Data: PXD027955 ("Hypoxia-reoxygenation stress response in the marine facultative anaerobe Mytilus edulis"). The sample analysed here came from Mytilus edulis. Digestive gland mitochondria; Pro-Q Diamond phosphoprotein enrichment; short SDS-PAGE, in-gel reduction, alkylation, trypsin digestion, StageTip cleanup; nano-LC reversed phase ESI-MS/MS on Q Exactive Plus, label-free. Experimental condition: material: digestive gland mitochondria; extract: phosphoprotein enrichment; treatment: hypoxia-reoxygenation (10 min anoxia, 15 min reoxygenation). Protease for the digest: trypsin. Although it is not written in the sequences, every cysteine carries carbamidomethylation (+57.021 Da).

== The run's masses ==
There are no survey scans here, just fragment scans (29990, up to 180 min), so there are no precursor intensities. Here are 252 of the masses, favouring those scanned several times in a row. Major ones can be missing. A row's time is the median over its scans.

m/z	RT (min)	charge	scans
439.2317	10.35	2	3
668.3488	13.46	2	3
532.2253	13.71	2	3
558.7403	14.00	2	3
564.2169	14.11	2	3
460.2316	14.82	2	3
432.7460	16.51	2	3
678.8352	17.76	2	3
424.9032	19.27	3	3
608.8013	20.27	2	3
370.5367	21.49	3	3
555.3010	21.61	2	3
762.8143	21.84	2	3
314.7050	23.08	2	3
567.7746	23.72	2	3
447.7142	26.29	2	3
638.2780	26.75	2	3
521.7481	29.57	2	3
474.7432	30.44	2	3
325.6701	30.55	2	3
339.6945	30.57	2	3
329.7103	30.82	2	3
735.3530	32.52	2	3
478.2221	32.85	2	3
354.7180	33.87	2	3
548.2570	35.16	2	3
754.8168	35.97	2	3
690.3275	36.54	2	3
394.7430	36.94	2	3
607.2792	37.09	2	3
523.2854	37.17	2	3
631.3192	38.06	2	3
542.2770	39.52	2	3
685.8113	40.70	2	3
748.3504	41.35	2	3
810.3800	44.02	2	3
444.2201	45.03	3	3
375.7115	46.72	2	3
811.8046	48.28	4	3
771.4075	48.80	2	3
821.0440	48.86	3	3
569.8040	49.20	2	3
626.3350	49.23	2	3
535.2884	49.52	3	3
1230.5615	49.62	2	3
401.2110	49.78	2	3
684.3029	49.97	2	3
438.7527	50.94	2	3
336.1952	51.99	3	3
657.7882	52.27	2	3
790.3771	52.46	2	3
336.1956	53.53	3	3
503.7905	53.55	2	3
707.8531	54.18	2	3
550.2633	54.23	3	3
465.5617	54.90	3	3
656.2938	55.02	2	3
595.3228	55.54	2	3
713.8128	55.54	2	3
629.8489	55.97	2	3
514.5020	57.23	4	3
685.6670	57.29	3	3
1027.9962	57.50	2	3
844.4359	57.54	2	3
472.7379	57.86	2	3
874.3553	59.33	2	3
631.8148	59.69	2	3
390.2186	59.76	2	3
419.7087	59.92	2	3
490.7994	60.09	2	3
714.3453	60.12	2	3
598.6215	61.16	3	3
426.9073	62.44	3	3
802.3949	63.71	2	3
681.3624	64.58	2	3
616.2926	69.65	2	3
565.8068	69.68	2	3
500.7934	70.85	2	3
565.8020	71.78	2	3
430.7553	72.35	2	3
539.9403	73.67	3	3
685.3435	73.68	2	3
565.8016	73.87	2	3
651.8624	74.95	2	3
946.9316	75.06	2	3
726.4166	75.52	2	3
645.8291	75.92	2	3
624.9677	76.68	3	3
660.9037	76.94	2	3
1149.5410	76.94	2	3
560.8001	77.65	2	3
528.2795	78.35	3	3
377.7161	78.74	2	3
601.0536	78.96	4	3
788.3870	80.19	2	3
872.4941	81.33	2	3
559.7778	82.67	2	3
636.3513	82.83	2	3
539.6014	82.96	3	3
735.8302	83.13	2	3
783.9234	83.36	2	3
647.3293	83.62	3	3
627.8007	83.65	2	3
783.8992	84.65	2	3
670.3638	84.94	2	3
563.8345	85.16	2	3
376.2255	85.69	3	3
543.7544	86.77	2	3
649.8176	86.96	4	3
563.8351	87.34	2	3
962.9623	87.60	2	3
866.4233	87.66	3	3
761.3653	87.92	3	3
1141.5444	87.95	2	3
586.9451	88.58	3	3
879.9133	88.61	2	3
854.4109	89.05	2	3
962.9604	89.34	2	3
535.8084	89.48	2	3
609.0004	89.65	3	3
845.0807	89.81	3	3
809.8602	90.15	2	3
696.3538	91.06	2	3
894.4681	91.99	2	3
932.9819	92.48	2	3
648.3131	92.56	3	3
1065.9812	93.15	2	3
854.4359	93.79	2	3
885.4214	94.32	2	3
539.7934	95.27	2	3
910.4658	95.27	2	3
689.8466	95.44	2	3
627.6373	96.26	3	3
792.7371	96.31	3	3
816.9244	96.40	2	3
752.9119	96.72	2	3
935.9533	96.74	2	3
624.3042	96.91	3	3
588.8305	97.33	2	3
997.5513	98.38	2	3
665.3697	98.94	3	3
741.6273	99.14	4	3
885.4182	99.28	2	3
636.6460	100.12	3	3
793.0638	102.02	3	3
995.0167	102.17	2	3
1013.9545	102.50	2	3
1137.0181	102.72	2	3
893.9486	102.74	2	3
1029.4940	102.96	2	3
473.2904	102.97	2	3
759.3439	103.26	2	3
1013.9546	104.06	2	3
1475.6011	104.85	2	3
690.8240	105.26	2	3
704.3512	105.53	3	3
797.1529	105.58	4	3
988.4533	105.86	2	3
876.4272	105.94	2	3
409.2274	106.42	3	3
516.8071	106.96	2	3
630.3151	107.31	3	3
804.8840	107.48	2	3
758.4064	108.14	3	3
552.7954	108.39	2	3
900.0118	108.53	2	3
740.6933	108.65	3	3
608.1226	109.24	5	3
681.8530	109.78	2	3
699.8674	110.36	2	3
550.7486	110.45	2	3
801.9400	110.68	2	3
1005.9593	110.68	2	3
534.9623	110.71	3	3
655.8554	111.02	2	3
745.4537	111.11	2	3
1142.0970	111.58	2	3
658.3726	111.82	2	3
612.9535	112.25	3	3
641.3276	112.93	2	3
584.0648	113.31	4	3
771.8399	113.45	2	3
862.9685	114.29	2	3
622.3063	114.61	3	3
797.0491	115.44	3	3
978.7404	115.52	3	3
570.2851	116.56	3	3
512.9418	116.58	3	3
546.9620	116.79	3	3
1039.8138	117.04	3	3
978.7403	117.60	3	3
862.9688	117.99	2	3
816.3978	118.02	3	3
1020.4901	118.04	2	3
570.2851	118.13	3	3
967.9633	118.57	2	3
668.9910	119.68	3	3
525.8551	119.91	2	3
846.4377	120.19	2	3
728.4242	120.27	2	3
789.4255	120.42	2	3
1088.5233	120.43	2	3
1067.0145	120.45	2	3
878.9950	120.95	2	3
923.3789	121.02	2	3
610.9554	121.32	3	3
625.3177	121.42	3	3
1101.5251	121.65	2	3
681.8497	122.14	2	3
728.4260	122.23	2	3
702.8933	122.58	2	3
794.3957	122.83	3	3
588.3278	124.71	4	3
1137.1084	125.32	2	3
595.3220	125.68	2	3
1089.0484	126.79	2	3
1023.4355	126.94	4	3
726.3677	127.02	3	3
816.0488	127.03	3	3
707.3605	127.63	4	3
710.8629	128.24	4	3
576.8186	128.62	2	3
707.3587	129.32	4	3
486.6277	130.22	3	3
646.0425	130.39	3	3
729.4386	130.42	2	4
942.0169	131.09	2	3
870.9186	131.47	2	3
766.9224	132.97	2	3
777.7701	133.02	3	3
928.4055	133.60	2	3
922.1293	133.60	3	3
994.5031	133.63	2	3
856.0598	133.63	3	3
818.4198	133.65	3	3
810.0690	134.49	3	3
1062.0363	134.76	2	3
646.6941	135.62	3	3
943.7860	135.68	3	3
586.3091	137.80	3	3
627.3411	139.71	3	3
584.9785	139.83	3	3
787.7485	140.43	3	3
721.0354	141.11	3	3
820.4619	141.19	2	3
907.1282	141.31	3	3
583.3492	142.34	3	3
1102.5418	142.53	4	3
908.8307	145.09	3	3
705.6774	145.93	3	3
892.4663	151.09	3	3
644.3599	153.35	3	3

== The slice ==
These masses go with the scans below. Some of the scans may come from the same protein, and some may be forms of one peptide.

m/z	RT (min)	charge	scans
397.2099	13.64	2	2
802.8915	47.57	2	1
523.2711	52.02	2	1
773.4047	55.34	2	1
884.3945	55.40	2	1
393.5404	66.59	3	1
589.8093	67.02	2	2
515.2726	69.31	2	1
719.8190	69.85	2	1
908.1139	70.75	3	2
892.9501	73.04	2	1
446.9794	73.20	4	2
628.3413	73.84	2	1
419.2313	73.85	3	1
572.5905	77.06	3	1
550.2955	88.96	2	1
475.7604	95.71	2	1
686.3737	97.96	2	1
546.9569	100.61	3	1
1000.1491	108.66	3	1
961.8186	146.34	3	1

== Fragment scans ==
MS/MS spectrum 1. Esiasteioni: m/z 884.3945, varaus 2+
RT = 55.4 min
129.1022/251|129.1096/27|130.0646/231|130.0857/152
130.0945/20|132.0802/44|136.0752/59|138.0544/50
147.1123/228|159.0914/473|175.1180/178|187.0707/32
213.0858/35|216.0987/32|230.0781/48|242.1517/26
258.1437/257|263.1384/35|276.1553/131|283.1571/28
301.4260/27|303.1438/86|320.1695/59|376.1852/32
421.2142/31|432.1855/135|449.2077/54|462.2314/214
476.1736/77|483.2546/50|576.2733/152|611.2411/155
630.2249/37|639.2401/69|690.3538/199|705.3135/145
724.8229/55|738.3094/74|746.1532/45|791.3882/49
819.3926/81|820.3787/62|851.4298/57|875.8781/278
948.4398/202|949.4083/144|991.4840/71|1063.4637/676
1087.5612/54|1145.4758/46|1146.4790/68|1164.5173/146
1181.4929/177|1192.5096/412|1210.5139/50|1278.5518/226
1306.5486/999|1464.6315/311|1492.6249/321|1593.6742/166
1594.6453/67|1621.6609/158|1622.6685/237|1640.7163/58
Candidate: YREIQEEDENWEK
Estimated confidence: almost certain, 99%
Could also be: none found
From: Vacuolar protein sorting-associated protein 35 (MEDL_10912, A0A8S3QNE7)
Peak assignments:
147.1123: y_1
276.1553: y_2
462.2314: y_3
576.2733: y_4
705.3135: y_5
320.1695: b_2
449.2077: b_3
690.3538: b_5
819.3926: b_6
948.4398: b_7
1063.4637: b_8
1192.5096: b_9
1306.5486: b_10
1492.6249: b_11
1621.6609: b_12
129.1022: y_1-H2O
130.0857: y_1-NH3
258.1437: y_2-H2O
303.1438: b_2-NH3
432.1855: b_3-NH3
738.3094: b_11-NH3++
421.2142: a_3
1164.5173: a_9
1278.5518: a_10
1464.6315: a_11
1593.6742: a_12
875.8781: precursor-NH3++
136.0752: imm Y
159.0914: imm W
1622.6685: b_12 M+1

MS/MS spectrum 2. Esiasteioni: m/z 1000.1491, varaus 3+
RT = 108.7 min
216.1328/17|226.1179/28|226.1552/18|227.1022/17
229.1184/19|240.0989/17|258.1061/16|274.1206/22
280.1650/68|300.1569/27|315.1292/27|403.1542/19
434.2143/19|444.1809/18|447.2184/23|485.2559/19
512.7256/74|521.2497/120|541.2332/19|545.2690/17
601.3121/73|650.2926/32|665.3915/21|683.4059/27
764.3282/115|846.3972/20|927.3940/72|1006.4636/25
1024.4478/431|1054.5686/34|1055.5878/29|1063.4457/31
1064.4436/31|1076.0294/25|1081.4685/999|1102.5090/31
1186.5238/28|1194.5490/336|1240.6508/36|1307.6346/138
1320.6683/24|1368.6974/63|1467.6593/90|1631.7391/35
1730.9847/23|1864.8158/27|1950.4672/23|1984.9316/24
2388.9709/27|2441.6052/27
Candidate: SKAPVTVEELGEQYCLLGPYNESCVR
Estimated confidence: almost certain, 99%
Could also be: none found
From: Glycogen [starch] synthase (MEDL_19582, A0A8S3RBC4)
Peak assignments:
434.2143: y_3
521.2497: y_4
650.2926: y_5
764.3282: y_6
927.3940: y_7
1024.4478: y_8
512.7256: y_8++
1081.4685: y_9
541.2332: y_9++
1194.5490: y_10
1307.6346: y_11
1467.6593: y_12
216.1328: b_2
683.4059: b_7
1054.5686: b_10
1240.6508: b_12
1368.6974: b_13
846.3972: b_15++
1063.4457: y_9-H2O
1064.4436: y_9-NH3
665.3915: b_7-H2O
229.1184: internal VE
240.0989: internal EQ-H2O
258.1061: internal EQ
274.1206: internal CL
315.1292: internal GEQ

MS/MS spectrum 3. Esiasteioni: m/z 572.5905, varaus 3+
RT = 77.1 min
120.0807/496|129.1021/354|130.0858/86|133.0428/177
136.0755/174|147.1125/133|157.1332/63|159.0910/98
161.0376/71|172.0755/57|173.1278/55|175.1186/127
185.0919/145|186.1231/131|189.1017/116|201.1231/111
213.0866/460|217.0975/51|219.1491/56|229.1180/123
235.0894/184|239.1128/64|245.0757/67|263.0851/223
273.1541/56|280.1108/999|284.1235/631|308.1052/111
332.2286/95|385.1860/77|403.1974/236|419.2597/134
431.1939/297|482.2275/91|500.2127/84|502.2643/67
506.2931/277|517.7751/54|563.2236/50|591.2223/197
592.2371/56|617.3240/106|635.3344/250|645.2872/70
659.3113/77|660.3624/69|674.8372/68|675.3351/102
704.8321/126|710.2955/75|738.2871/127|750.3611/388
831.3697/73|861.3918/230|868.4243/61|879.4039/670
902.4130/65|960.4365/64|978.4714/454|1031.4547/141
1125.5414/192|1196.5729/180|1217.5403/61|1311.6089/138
Candidate: CFPDAFVEDESSGKK
Estimated confidence: almost certain, 99%
Could also be: none found
From: Glycogen [starch] synthase (MEDL_19582, A0A8S3RBC4)
Peak assignments:
147.1125: y_1
332.2286: y_3
419.2597: y_4
506.2931: y_5
635.3344: y_6
750.3611: y_7
879.4039: y_8
978.4714: y_9
1125.5414: y_10
1196.5729: y_11
1311.6089: y_12
704.8321: y_13++
308.1052: b_2
591.2223: b_5
738.2871: b_6
129.1021: y_1-H2O
130.0858: y_1-NH3
617.3240: y_6-H2O
861.3918: y_8-H2O
133.0428: a_1
280.1108: a_2
563.2236: a_5
710.2955: a_6
185.0919: internal PD-CO
186.1231: internal GK
201.1231: internal VE-CO
213.0866: internal PD
229.1180: internal VE
245.0757: internal ED
273.1541: internal SGK
284.1235: internal PDA
431.1939: internal FPDA
120.0807: imm F

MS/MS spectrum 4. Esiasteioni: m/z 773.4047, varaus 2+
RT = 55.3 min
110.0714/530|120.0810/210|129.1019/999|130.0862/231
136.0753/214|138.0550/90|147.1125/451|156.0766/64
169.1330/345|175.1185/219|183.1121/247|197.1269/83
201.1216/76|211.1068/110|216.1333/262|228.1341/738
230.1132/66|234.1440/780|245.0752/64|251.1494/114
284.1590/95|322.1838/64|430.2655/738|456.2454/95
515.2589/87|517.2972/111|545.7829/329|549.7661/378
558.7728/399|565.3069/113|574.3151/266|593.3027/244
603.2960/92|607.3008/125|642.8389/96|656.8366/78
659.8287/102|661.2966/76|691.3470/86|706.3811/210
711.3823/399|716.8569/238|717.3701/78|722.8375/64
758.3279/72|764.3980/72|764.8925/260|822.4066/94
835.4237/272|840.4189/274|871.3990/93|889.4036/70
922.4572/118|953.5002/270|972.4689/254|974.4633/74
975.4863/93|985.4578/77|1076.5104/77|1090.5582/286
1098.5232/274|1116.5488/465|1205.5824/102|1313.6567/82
Candidate: LNLDHLEHGSPVSK
Estimated confidence: almost certain, 99%
Could also be: none found
From: Vacuolar protein sorting-associated protein 35 (MEDL_10912, A0A8S3QNE7)
Peak assignments:
147.1125: y_1
234.1440: y_2
430.2655: y_4
517.2972: y_5
574.3151: y_6
711.3823: y_7
840.4189: y_8
953.5002: y_9
1090.5582: y_10
545.7829: y_10++
1205.5824: y_11
603.2960: y_11++
659.8287: y_12++
716.8569: y_13++
228.1341: b_2
456.2454: b_4
593.3027: b_5
706.3811: b_6
835.4237: b_7
515.2589: b_9++
1116.5488: b_10
558.7728: b_10++
607.3008: b_11++
656.8366: b_12++
129.1019: y_1-H2O
130.0862: y_1-NH3
216.1333: y_2-H2O
822.4066: y_8-H2O
211.1068: b_2-NH3
1098.5232: b_10-H2O
549.7661: b_10-H2O++
691.3470: b_13-H2O++
565.3069: a_5
764.3980: precursor-H2O++
764.8925: precursor-NH3++
169.1330: internal PV-CO
197.1269: internal PV
251.1494: internal HL
284.1590: internal SPV
110.0714: imm H

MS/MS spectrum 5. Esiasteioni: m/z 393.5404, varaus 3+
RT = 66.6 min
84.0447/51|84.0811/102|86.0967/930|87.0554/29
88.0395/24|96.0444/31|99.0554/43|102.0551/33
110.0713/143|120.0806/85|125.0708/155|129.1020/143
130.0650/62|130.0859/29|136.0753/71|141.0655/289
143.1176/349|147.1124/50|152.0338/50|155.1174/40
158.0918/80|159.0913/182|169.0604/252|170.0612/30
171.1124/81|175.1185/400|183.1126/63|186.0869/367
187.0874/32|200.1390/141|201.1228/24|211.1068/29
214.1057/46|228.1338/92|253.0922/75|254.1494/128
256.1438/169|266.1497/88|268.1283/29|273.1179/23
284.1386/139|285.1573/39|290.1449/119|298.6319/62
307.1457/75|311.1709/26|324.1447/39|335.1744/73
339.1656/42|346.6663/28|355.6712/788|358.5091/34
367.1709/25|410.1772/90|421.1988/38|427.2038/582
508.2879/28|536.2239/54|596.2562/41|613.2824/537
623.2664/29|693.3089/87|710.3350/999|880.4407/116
Candidate: ANIGIPWHDR
Estimated confidence: almost certain, 99%
Could also be: none found
From: Glycogen [starch] synthase (MEDL_19582, A0A8S3RBC4)
Peak assignments:
175.1185: y_1
290.1449: y_2
427.2038: y_3
214.1057: y_3++
613.2824: y_4
307.1457: y_4++
710.3350: y_5
355.6712: y_5++
880.4407: y_7
186.0869: b_2
273.1179: y_2-NH3
410.1772: y_3-NH3
596.2562: y_4-NH3
298.6319: y_4-NH3++
693.3089: y_5-NH3
346.6663: y_5-H2O++
169.0604: b_2-NH3
339.1656: b_4-NH3
158.0918: a_2
143.1176: internal IG-CO
171.1124: internal IG
200.1390: internal NI-CO
228.1338: internal NI
253.0922: internal HD
256.1438: internal PW-CO
284.1386: internal PW
285.1573: internal NIG
324.1447: internal WH
421.1988: internal PWH
536.2239: internal PWHD
86.0967: imm L/I
87.0554: imm N
88.0395: imm D
110.0713: imm H
159.0913: imm W

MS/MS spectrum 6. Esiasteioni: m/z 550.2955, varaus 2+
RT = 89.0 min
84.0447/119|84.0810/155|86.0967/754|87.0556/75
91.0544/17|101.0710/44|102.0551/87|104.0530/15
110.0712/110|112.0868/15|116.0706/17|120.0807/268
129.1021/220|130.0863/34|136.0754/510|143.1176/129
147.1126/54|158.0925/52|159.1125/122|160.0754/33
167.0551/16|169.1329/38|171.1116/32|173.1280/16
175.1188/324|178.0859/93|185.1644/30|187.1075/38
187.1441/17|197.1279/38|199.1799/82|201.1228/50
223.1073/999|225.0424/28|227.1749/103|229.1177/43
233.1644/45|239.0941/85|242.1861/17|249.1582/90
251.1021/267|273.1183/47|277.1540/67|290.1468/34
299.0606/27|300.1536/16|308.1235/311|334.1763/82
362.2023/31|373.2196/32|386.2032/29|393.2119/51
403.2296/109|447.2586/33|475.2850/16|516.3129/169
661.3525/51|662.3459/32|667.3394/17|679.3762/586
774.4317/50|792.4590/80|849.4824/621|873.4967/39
Candidate: SYGIYIIDR
Estimated confidence: almost certain, 99%
Could also be: none found
From: Glycogen [starch] synthase (MEDL_19582, A0A8S3RBC4)
Peak assignments:
175.1188: y_1
290.1468: y_2
403.2296: y_3
516.3129: y_4
679.3762: y_5
792.4590: y_6
849.4824: y_7
251.1021: b_2
308.1235: b_3
158.0925: y_1-NH3
273.1183: y_2-NH3
386.2032: y_3-NH3
662.3459: y_5-NH3
223.1073: a_2
143.1176: internal GI-CO
171.1116: internal GI
201.1228: internal ID-CO
229.1177: internal ID
249.1582: internal IY-CO
277.1540: internal IY
334.1763: internal YGI
447.2586: internal GIYI
86.0967: imm L/I
112.0868: imm R-NH3
136.0754: imm Y
Apparently also in the isolation window: ILVIGELGTGK [z=2] - y_1 147.1126, b_2 227.1749, y_4 362.2023, y_5 475.2850, y_7 661.3525, y_8 774.4317, y_9 873.4967

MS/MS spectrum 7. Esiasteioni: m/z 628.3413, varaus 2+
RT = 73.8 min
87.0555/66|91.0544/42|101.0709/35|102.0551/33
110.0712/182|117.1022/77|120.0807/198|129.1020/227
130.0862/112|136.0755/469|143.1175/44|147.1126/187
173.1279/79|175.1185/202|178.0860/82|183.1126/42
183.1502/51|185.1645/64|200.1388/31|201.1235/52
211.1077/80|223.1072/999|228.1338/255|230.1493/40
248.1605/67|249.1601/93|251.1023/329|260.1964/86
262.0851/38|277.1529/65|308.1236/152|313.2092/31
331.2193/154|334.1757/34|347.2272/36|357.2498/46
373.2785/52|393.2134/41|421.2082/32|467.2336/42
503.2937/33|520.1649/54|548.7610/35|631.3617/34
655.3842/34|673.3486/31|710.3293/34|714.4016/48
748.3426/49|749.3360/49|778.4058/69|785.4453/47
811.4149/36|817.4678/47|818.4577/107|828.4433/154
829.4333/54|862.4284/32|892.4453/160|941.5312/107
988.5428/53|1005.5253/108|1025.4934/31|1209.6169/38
Relative to scan 6, the neutral mass is about 156.09 Da heavier. Shared peaks include that scan's b_2, b_3 and y_1.
Candidate: SYGIYIIDRR
Estimated confidence: highly likely, 95%
Could also be: none found
From: Glycogen [starch] synthase (MEDL_19582, A0A8S3RBC4)
Peak assignments:
175.1185: y_1
331.2193: y_2
503.2937: y_8++
251.1023: b_2
308.1236: b_3
421.2082: b_4
313.2092: y_2-H2O
655.3842: y_5-NH3
817.4678: y_6-H2O
818.4577: y_6-NH3
223.1072: a_2
393.2134: a_4
249.1601: internal IY-CO
277.1529: internal IY
334.1757: internal YGI
136.0755: imm Y

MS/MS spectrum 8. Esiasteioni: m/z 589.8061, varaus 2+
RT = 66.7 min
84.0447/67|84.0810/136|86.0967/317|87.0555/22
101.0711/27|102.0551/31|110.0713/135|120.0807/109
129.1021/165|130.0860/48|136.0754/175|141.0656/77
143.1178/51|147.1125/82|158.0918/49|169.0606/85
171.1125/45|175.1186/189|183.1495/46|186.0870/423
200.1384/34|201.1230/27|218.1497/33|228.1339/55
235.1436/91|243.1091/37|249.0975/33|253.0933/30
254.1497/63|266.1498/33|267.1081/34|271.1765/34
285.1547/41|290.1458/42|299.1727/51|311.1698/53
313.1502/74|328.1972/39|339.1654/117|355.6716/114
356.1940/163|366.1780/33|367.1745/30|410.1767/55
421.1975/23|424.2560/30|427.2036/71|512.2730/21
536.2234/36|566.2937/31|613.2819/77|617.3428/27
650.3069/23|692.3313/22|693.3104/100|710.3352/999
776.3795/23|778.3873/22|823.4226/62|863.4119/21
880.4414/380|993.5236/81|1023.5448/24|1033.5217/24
Same neutral mass as scan 5, in a different charge state and at about the same time. The peaks in common include that scan's b_2, y_1, y_2, y_3, y_4, y_5, y_5++ and y_7.
Candidate: ANIGIPWHDR
Estimated confidence: almost certain, 99%
Could also be: none found
From: Glycogen [starch] synthase (MEDL_19582, A0A8S3RBC4)
Peak assignments:
175.1186: y_1
290.1458: y_2
427.2036: y_3
613.2819: y_4
710.3352: y_5
355.6716: y_5++
823.4226: y_6
880.4414: y_7
993.5236: y_8
186.0870: b_2
299.1727: b_3
356.1940: b_4
410.1767: y_3-NH3
692.3313: y_5-H2O
693.3104: y_5-NH3
863.4119: y_7-NH3
169.0606: b_2-NH3
339.1654: b_4-NH3
158.0918: a_2
271.1765: a_3
328.1972: a_4
143.1178: internal IG-CO
171.1125: internal IG
200.1384: internal NI-CO
228.1339: internal NI
253.0933: internal HD
285.1547: internal NIG
421.1975: internal PWH
536.2234: internal PWHD
86.0967: imm L/I
87.0555: imm N
110.0713: imm H

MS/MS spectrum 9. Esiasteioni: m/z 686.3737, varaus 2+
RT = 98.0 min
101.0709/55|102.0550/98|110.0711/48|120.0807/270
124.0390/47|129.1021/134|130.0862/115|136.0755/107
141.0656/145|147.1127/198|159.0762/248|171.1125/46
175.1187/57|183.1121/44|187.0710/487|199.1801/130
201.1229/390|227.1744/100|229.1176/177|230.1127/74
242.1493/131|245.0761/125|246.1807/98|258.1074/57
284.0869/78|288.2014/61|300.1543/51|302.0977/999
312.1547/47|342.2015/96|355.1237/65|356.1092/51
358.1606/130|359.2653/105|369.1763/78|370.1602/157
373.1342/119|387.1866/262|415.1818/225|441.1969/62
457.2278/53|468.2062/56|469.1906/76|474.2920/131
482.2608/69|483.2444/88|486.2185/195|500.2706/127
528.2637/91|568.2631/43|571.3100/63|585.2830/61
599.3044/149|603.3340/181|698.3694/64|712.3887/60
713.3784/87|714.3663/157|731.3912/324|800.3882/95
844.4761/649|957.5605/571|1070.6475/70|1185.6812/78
Candidate: GEDILLQEDLVK
Estimated confidence: almost certain, 99%
Could also be: none found
From: Glycogen [starch] synthase (MEDL_19582, A0A8S3RBC4)
Peak assignments:
147.1127: y_1
246.1807: y_2
359.2653: y_3
474.2920: y_4
603.3340: y_5
731.3912: y_6
844.4761: y_7
957.5605: y_8
1070.6475: y_9
1185.6812: y_10
187.0710: b_2
302.0977: b_3
415.1818: b_4
528.2637: b_5
129.1021: y_1-H2O
130.0862: y_1-NH3
713.3784: y_6-H2O
714.3663: y_6-NH3
284.0869: b_3-H2O
159.0762: a_2
387.1866: a_4
500.2706: a_5
199.1801: internal IL-CO
201.1229: internal DI-CO
227.1744: internal IL
229.1176: internal DI
230.1127: internal QE-CO
242.1493: internal LQ
245.0761: internal ED
258.1074: internal QE
342.2015: internal DIL
355.1237: internal QED-H2O
358.1606: internal EDI
373.1342: internal QED
457.2278: internal EDLV
486.2185: internal LQED
101.0709: imm Q
102.0550: imm E

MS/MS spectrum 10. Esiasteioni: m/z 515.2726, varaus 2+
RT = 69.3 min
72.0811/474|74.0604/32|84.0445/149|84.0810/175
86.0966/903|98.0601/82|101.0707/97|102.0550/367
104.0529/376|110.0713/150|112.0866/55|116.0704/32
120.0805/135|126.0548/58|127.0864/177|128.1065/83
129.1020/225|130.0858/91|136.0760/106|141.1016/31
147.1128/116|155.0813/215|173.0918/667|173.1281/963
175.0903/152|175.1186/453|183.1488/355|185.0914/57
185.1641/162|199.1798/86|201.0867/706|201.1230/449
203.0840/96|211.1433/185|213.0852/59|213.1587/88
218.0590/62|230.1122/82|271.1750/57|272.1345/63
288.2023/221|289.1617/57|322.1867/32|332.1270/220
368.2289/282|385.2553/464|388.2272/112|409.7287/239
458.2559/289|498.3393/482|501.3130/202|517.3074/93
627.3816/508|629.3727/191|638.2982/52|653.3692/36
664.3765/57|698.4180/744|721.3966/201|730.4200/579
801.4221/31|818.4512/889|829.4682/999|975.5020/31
Candidate: AEMAEIPLR
Estimated confidence: almost certain, 99%
Could also be: none found
From: Vacuolar protein sorting-associated protein 35 (MEDL_10912, A0A8S3QNE7)
Peak assignments:
175.1186: y_1
288.2023: y_2
385.2553: y_3
498.3393: y_4
627.3816: y_5
698.4180: y_6
201.0867: b_2
332.1270: b_3
271.1750: y_2-NH3
368.2289: y_3-NH3
173.0918: a_2
175.0903: internal MA-CO
203.0840: internal MA
84.0445: imm E-H2O
86.0966: imm L/I
102.0550: imm E
104.0529: imm M
112.0866: imm R-NH3
Apparently also in the isolation window: LPPGFTQLR [z=2] - b_2 211.1433, y_4 517.3074, y_5 664.3765, y_6 721.3966, y_7 818.4512

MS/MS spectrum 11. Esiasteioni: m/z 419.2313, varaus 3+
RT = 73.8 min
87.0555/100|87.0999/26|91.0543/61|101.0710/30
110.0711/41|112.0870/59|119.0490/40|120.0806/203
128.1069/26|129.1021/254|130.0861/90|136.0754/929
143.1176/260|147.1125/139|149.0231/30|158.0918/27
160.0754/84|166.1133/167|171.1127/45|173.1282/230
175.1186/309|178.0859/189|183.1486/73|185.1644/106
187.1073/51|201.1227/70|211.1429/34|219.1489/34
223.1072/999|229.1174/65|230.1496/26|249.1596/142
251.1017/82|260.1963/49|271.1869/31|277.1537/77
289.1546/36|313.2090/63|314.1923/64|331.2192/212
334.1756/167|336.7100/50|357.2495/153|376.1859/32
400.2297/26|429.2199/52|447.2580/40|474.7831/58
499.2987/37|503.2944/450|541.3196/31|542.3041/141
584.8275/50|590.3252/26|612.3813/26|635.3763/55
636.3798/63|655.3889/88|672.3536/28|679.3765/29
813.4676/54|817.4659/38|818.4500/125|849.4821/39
The same neutral mass as scan 7, in a different charge state and at about the same time. The peaks in common include that scan's b_2, y_1, y_2 and y_8++.
Candidate: SYGIYIIDRR
Estimated confidence: almost certain, 99%
Could also be: none found
From: Glycogen [starch] synthase (MEDL_19582, A0A8S3RBC4)
Peak assignments:
175.1186: y_1
331.2192: y_2
166.1133: y_2++
336.7100: y_5++
474.7831: y_7++
503.2944: y_8++
584.8275: y_9++
251.1017: b_2
158.0918: y_1-NH3
313.2090: y_2-H2O
314.1923: y_2-NH3
429.2199: y_3-NH3
541.3196: y_4-H2O
542.3041: y_4-NH3
655.3889: y_5-NH3
817.4659: y_6-H2O
818.4500: y_6-NH3
223.1072: a_2
143.1176: internal GI-CO
171.1127: internal GI
201.1227: internal ID-CO
229.1174: internal ID
249.1596: internal IY-CO
277.1537: internal IY
334.1756: internal YGI
447.2580: internal GIYI
112.0870: imm R-NH3
136.0754: imm Y

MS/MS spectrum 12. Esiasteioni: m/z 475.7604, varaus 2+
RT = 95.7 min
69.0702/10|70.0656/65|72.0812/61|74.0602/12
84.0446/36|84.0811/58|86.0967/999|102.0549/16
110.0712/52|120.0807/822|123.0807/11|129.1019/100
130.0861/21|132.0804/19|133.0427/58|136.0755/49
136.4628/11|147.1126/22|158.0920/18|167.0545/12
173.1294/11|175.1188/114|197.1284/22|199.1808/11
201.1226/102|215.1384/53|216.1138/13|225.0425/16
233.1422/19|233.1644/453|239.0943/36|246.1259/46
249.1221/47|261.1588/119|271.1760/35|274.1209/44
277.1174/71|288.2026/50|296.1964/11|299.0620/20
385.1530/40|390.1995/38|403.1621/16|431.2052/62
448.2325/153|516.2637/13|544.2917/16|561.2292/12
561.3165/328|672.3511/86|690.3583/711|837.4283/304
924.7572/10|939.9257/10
Candidate: LFEICLR
Estimated confidence: almost certain, 99%
Could also be: none found
From: Glycogen [starch] synthase (MEDL_19582, A0A8S3RBC4)
Peak assignments:
175.1188: y_1
288.2026: y_2
448.2325: y_3
561.3165: y_4
690.3583: y_5
837.4283: y_6
261.1588: b_2
390.1995: b_3
158.0920: y_1-NH3
271.1760: y_2-NH3
431.2052: y_3-NH3
544.2917: y_4-NH3
672.3511: y_5-H2O
233.1644: a_2
246.1259: internal IC-CO
249.1221: internal FE-CO
274.1209: internal IC
277.1174: internal FE
385.1530: internal EIC-H2O
403.1621: internal EIC
84.0446: imm E-H2O
86.0967: imm L/I
102.0549: imm E
120.0807: imm F
133.0427: imm C(cam)

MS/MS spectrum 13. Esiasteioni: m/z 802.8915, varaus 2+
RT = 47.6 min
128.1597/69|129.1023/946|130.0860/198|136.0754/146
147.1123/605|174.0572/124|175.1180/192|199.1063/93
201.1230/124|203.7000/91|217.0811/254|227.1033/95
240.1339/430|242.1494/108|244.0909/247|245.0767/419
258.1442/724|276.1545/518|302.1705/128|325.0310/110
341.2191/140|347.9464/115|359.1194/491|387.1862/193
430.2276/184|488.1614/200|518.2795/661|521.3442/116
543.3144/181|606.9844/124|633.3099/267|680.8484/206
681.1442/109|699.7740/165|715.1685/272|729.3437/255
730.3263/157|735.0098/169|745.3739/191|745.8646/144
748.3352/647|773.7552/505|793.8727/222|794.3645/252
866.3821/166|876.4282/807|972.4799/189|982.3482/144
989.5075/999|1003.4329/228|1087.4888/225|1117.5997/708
Candidate: DENEKLKDDLEEK
Estimated confidence: highly likely, 90%
Could also be: none found
From: Tropomyosin (MEDL_61074, A0A8S3V3P1)
Peak assignments:
147.1123: y_1
276.1545: y_2
518.2795: y_4
633.3099: y_5
748.3352: y_6
876.4282: y_7
989.5075: y_8
1117.5997: y_9
680.8484: y_11++
745.3739: y_12++
245.0767: b_2
359.1194: b_3
488.1614: b_4
729.3437: b_6
1087.4888: b_9
129.1023: y_1-H2O
130.0860: y_1-NH3
258.1442: y_2-H2O
387.1862: y_3-H2O
730.3263: y_6-H2O
217.0811: a_2
793.8727: precursor-H2O++
794.3645: precursor-NH3++
244.0909: internal EN

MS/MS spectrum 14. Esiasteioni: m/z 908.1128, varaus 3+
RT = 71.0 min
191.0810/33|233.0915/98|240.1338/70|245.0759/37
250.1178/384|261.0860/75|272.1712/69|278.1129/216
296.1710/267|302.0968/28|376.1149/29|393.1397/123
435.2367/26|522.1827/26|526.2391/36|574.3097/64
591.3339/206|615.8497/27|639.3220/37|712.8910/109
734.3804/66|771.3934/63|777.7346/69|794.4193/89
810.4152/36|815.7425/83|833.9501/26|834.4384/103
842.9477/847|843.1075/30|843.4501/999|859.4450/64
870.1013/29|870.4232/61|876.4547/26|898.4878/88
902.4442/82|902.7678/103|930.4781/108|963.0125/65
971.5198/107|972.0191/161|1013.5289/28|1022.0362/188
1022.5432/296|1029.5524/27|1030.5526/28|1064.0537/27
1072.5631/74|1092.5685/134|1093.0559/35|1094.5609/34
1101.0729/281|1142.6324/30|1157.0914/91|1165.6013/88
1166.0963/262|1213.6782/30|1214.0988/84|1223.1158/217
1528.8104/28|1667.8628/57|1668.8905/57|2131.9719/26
Candidate: no confident match

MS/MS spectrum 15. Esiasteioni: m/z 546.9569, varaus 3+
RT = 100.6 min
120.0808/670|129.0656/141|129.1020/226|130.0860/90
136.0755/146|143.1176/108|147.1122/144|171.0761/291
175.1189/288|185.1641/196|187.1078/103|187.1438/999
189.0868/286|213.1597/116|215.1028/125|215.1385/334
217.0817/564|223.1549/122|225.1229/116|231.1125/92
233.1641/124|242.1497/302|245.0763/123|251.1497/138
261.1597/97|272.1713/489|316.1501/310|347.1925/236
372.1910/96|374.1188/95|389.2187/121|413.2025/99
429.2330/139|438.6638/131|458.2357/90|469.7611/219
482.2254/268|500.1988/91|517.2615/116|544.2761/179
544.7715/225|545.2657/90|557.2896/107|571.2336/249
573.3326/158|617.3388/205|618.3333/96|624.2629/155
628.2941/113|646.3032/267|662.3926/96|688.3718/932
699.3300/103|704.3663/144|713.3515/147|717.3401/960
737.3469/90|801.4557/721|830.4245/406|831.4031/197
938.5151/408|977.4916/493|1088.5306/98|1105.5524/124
Candidate: TLEDELHIATNNLR
Estimated confidence: highly likely, 90%
Could also be: none found
From: Tropomyosin (MEDL_61074, A0A8S3V3P1)
Peak assignments:
175.1189: y_1
617.3388: y_5
688.3718: y_6
801.4557: y_7
938.5151: y_8
469.7611: y_8++
215.1385: b_2
1105.5524: b_10-H2O
187.1438: a_2
374.1188: internal EDE

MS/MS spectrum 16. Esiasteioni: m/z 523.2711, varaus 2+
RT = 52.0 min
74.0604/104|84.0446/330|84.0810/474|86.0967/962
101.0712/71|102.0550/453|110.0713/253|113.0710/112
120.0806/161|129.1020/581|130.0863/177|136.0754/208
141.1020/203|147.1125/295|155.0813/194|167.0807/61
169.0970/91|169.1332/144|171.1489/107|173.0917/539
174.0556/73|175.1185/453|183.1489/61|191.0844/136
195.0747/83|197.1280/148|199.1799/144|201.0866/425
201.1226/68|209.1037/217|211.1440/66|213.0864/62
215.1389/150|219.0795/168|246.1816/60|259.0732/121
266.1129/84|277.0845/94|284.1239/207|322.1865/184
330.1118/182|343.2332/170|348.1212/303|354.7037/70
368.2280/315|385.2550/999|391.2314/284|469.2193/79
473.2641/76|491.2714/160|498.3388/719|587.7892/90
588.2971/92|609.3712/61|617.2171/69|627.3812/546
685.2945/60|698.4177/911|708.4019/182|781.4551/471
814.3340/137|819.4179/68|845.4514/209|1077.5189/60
Compared with scan 10, this peptide measures about 16.00 Da heavier. Recurring here: that scan's b_2, y_1, y_3, y_4, y_5 and y_6. Moved by the same mass: scan 10's b_3 to 348.1212.
Candidate: AEM[Oxidation]AEIPLR
Estimated confidence: almost certain, 99%
Could also be: none found
From: Vacuolar protein sorting-associated protein 35 (MEDL_10912, A0A8S3QNE7)
Peak assignments:
175.1185: y_1
385.2550: y_3
498.3388: y_4
627.3812: y_5
698.4177: y_6
845.4514: y_7
201.0866: b_2
348.1212: b_3
368.2280: y_3-NH3
609.3712: y_5-H2O
781.4551: y_7-CH4SO
284.1239: b_3-CH4SO
330.1118: b_3-H2O
173.0917: a_2
491.2714: precursor-CH4SO++
183.1489: internal IP-CO
191.0844: internal M[Oxidation]A-CO
211.1440: internal IP
219.0795: internal M[Oxidation]A
259.0732: internal EM[Oxidation]-H2O
277.0845: internal EM[Oxidation]
84.0446: imm E-H2O
86.0967: imm L/I
102.0550: imm E

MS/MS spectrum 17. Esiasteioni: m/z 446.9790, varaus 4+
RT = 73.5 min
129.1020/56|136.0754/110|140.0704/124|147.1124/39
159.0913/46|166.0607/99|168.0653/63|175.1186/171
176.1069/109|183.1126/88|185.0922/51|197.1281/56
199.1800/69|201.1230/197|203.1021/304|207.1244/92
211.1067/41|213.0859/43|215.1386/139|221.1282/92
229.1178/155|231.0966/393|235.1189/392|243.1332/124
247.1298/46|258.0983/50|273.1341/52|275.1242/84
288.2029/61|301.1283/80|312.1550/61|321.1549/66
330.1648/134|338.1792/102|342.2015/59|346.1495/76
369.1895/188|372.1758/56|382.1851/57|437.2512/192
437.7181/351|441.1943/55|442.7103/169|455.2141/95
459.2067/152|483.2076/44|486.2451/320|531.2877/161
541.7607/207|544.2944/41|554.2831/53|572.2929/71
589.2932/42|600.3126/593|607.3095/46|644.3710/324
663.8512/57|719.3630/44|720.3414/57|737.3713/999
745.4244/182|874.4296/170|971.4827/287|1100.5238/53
Candidate: TEVELLEPHHYVYR
Estimated confidence: almost certain, 99%
Could also be: none found
From: Glycogen [starch] synthase (MEDL_19582, A0A8S3RBC4)
Peak assignments:
175.1186: y_1
338.1792: y_2
437.2512: y_3
600.3126: y_4
737.3713: y_5
369.1895: y_5++
874.4296: y_6
437.7181: y_6++
971.4827: y_7
486.2451: y_7++
1100.5238: y_8
607.3095: y_9++
663.8512: y_10++
231.0966: b_2
330.1648: b_3
459.2067: b_4
572.2929: b_5
321.1549: y_2-NH3
720.3414: y_5-NH3
541.7607: y_8-H2O++
719.3630: y_11-H2O++
213.0859: b_2-H2O
312.1550: b_3-H2O
441.1943: b_4-H2O
554.2831: b_5-H2O
203.1021: a_2
544.2944: a_5
201.1230: internal EV-CO
207.1244: internal PH-CO
211.1067: internal EV-H2O
215.1386: internal EL-CO
229.1178: internal EV
235.1189: internal PH
243.1332: internal EL
247.1298: internal HH-CO
273.1341: internal HY-CO
275.1242: internal HH
301.1283: internal HY
342.2015: internal VEL
372.1758: internal PHH
136.0754: imm Y

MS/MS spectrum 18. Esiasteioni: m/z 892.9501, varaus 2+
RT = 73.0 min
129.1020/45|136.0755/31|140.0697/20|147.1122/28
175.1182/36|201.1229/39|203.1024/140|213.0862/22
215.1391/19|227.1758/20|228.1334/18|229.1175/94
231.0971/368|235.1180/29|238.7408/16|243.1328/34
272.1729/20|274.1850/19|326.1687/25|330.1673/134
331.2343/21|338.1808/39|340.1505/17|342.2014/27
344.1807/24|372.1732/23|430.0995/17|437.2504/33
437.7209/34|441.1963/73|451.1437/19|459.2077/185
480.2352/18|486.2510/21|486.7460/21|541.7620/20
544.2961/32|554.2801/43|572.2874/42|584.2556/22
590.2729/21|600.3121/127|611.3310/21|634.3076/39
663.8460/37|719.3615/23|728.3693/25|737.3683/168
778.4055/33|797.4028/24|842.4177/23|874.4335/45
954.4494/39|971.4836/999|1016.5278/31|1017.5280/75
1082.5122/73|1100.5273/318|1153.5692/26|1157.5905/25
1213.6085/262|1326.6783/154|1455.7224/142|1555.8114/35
The same neutral mass as scan 17, at another charge and at about the same time. The peaks in common include scan 17's y_3, y_4, y_5, y_6, y_7, y_7++, y_8 and y_10++.
Candidate: TEVELLEPHHYVYR
Estimated confidence: almost certain, 99%
Could also be: none found
From: Glycogen [starch] synthase (MEDL_19582, A0A8S3RBC4)
Peak assignments:
175.1182: y_1
338.1808: y_2
437.2504: y_3
600.3121: y_4
737.3683: y_5
874.4335: y_6
971.4836: y_7
486.2510: y_7++
1100.5273: y_8
1213.6085: y_9
1326.6783: y_10
663.8460: y_10++
1455.7224: y_11
728.3693: y_11++
842.4177: y_13++
231.0971: b_2
330.1673: b_3
459.2077: b_4
572.2874: b_5
954.4494: y_7-NH3
1082.5122: y_8-H2O
541.7620: y_8-H2O++
719.3615: y_11-H2O++
213.0862: b_2-H2O
441.1963: b_4-H2O
554.2801: b_5-H2O
203.1024: a_2
544.2961: a_5
201.1229: internal EV-CO
215.1391: internal EL-CO
227.1758: internal LL
229.1175: internal EV
235.1180: internal PH
243.1328: internal EL
342.2014: internal VEL
634.3076: internal PHHYV
136.0755: imm Y

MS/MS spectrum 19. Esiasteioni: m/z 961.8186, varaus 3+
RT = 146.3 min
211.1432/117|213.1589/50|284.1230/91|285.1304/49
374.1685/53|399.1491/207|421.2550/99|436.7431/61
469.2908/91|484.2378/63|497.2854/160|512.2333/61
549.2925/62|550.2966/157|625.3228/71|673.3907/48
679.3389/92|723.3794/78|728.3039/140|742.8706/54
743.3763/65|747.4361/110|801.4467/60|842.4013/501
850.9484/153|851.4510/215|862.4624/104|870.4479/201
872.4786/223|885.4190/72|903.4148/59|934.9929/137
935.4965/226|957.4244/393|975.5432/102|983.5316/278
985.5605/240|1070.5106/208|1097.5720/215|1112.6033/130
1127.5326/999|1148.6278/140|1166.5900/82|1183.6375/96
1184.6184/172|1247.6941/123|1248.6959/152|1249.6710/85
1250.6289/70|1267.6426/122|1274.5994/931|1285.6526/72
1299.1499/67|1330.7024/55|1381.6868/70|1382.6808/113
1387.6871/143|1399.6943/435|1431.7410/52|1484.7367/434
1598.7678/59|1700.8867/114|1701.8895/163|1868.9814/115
Candidate: VIFHPEFLNSTNPLFGLDYEEFVR
Estimated confidence: almost certain, 99%
Could also be: none found
From: Glycogen [starch] synthase (MEDL_19582, A0A8S3RBC4)
Peak assignments:
421.2550: y_3
550.2966: y_4
679.3389: y_5
842.4013: y_6
957.4244: y_7
1070.5106: y_8
1127.5326: y_9
1274.5994: y_10
1387.6871: y_11
1484.7367: y_12
742.8706: y_12++
1598.7678: y_13
213.1589: b_2
497.2854: b_4
723.3794: b_6
870.4479: b_7
983.5316: b_8
1097.5720: b_9
549.2925: b_9++
1285.6526: b_11
1399.6943: b_12
885.4190: y_15-NH3++
1166.5900: b_10-H2O
1267.6426: b_11-H2O
1381.6868: b_12-H2O
1382.6808: b_12-NH3
469.2908: a_4
211.1432: internal PL
374.1685: internal PEF
743.3763: y_12++ M+1
Apparently also in the isolation window: KGSITSVQAIYVPADDLTDPAPATTFAHLDATTVLSR [z=4] - y_7 747.4361, b_8 801.4467, y_8 862.4624, b_9 872.4786, y_9 975.5432, b_10 985.5605, y_10 1112.6033, b_11 1148.6278, y_11 1183.6375, b_12 1247.6941, y_12 1330.7024, y_16 1700.8867, y_18 1868.9814

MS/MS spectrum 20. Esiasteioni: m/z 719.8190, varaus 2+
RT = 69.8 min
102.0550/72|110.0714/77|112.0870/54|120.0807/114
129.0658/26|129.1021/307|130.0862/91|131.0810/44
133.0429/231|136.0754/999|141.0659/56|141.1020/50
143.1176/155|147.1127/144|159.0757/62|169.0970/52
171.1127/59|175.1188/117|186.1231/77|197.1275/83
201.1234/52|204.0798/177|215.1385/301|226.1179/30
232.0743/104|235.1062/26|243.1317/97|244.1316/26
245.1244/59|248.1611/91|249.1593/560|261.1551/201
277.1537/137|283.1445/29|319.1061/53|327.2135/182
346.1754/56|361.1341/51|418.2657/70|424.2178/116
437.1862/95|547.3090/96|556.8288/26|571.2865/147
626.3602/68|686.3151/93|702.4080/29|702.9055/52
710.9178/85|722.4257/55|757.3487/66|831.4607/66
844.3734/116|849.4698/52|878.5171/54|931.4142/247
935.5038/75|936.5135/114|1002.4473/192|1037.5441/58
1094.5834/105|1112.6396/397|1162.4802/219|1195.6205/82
Candidate: YLCASSADFYNK
Estimated confidence: almost certain, 99%
Could also be: none found
From: Glycogen [starch] synthase (MEDL_19582, A0A8S3RBC4)
Peak assignments:
147.1127: y_1
261.1551: y_2
424.2178: y_3
571.2865: y_4
686.3151: y_5
757.3487: y_6
844.3734: y_7
931.4142: y_8
1002.4473: y_9
1162.4802: y_10
277.1537: b_2
437.1862: b_3
129.1021: y_1-H2O
130.0862: y_1-NH3
244.1316: y_2-NH3
249.1593: a_2
131.0810: internal AS-CO
141.0659: internal AS-H2O
159.0757: internal AS
204.0798: internal CA-CO
232.0743: internal CA
319.1061: internal CAS
361.1341: internal SSAD
120.0807: imm F
133.0429: imm C(cam)
136.0754: imm Y

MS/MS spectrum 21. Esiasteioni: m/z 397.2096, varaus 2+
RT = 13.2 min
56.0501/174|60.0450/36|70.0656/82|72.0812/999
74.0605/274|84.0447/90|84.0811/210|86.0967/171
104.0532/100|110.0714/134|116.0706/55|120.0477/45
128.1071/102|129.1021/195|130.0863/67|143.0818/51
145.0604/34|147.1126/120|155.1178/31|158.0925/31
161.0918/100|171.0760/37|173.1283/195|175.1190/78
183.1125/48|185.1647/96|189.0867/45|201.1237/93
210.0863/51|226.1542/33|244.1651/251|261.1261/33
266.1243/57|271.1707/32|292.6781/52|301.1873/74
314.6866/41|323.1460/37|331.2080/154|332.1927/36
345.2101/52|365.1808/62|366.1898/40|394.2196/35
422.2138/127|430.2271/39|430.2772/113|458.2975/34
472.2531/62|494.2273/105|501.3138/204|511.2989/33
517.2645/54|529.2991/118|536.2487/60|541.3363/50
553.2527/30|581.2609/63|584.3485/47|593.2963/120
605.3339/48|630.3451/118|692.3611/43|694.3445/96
Candidate: TSM[Oxidation]LTPK
Estimated confidence: almost certain, 99%
Could also be: none found
From: Vacuolar protein sorting-associated protein 35 (MEDL_10912, A0A8S3QNE7)
Peak assignments:
147.1126: y_1
244.1651: y_2
345.2101: y_3
458.2975: y_4
605.3339: y_5
692.3611: y_6
189.0867: b_2
129.1021: y_1-H2O
130.0863: y_1-NH3
226.1542: y_2-H2O
541.3363: y_5-CH4SO
171.0760: b_2-H2O
74.0605: a_1
161.0918: a_2
60.0450: imm S
70.0656: imm P
84.0811: imm K-NH3
86.0967: imm L/I
104.0532: imm M

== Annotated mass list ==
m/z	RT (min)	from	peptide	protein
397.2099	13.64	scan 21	TSM[Oxidation]LTPK	Vacuolar protein sorting-associated protein 35 (A0A8S3QNE7)
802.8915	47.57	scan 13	DENEKLKDDLEEK	Tropomyosin (A0A8S3V3P1)
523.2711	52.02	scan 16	AEM[Oxidation]AEIPLR	Vacuolar protein sorting-associated protein 35 (A0A8S3QNE7)
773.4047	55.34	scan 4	LNLDHLEHGSPVSK	Vacuolar protein sorting-associated protein 35 (A0A8S3QNE7)
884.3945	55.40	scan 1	YREIQEEDENWEK	Vacuolar protein sorting-associated protein 35 (A0A8S3QNE7)
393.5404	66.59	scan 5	ANIGIPWHDR	Glycogen [starch] synthase (A0A8S3RBC4)
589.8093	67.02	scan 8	ANIGIPWHDR	Glycogen [starch] synthase (A0A8S3RBC4)
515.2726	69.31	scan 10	AEMAEIPLR	Vacuolar protein sorting-associated protein 35 (A0A8S3QNE7)
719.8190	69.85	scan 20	YLCASSADFYNK	Glycogen [starch] synthase (A0A8S3RBC4)
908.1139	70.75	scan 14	unknown	-
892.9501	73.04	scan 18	TEVELLEPHHYVYR	Glycogen [starch] synthase (A0A8S3RBC4)
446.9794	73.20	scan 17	TEVELLEPHHYVYR	Glycogen [starch] synthase (A0A8S3RBC4)
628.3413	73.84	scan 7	SYGIYIIDRR	Glycogen [starch] synthase (A0A8S3RBC4)
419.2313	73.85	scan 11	SYGIYIIDRR	Glycogen [starch] synthase (A0A8S3RBC4)
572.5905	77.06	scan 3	CFPDAFVEDESSGKK	Glycogen [starch] synthase (A0A8S3RBC4)
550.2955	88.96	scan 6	SYGIYIIDR	Glycogen [starch] synthase (A0A8S3RBC4)
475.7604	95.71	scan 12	LFEICLR	Glycogen [starch] synthase (A0A8S3RBC4)
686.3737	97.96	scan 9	GEDILLQEDLVK	Glycogen [starch] synthase (A0A8S3RBC4)
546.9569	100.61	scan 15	TLEDELHIATNNLR	Tropomyosin (A0A8S3V3P1)
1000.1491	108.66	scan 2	SKAPVTVEELGEQYCLLGPYNESCVR	Glycogen [starch] synthase (A0A8S3RBC4)
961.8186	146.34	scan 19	VIFHPEFLNSTNPLFGLDYEEFVR	Glycogen [starch] synthase (A0A8S3RBC4)

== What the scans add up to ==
- Scans 1, 4, 10, 16 and 21: 4 peptides of Vacuolar protein sorting-associated protein 35 (MEDL_10912, A0A8S3QNE7). These scans cover residues 57-63, 387-400, 547-559 and 578-586 of its 799 residues.
- Scans 2, 3, 5, 6, 7, 8, 9, 11, 12, 17, 18, 19 and 20: 10 peptides of Glycogen [starch] synthase (MEDL_19582, A0A8S3RBC4). These scans cover residues 18-57, 106-115, 183-194, 375-381, 387-398, 446-469, 518-527 and 587-601 of its 652 residues.
- Scans 13 and 15: 2 peptides of Tropomyosin (MEDL_61074, A0A8S3V3P1). These scans cover residues 22-34 and 159-172 of its 294 residues.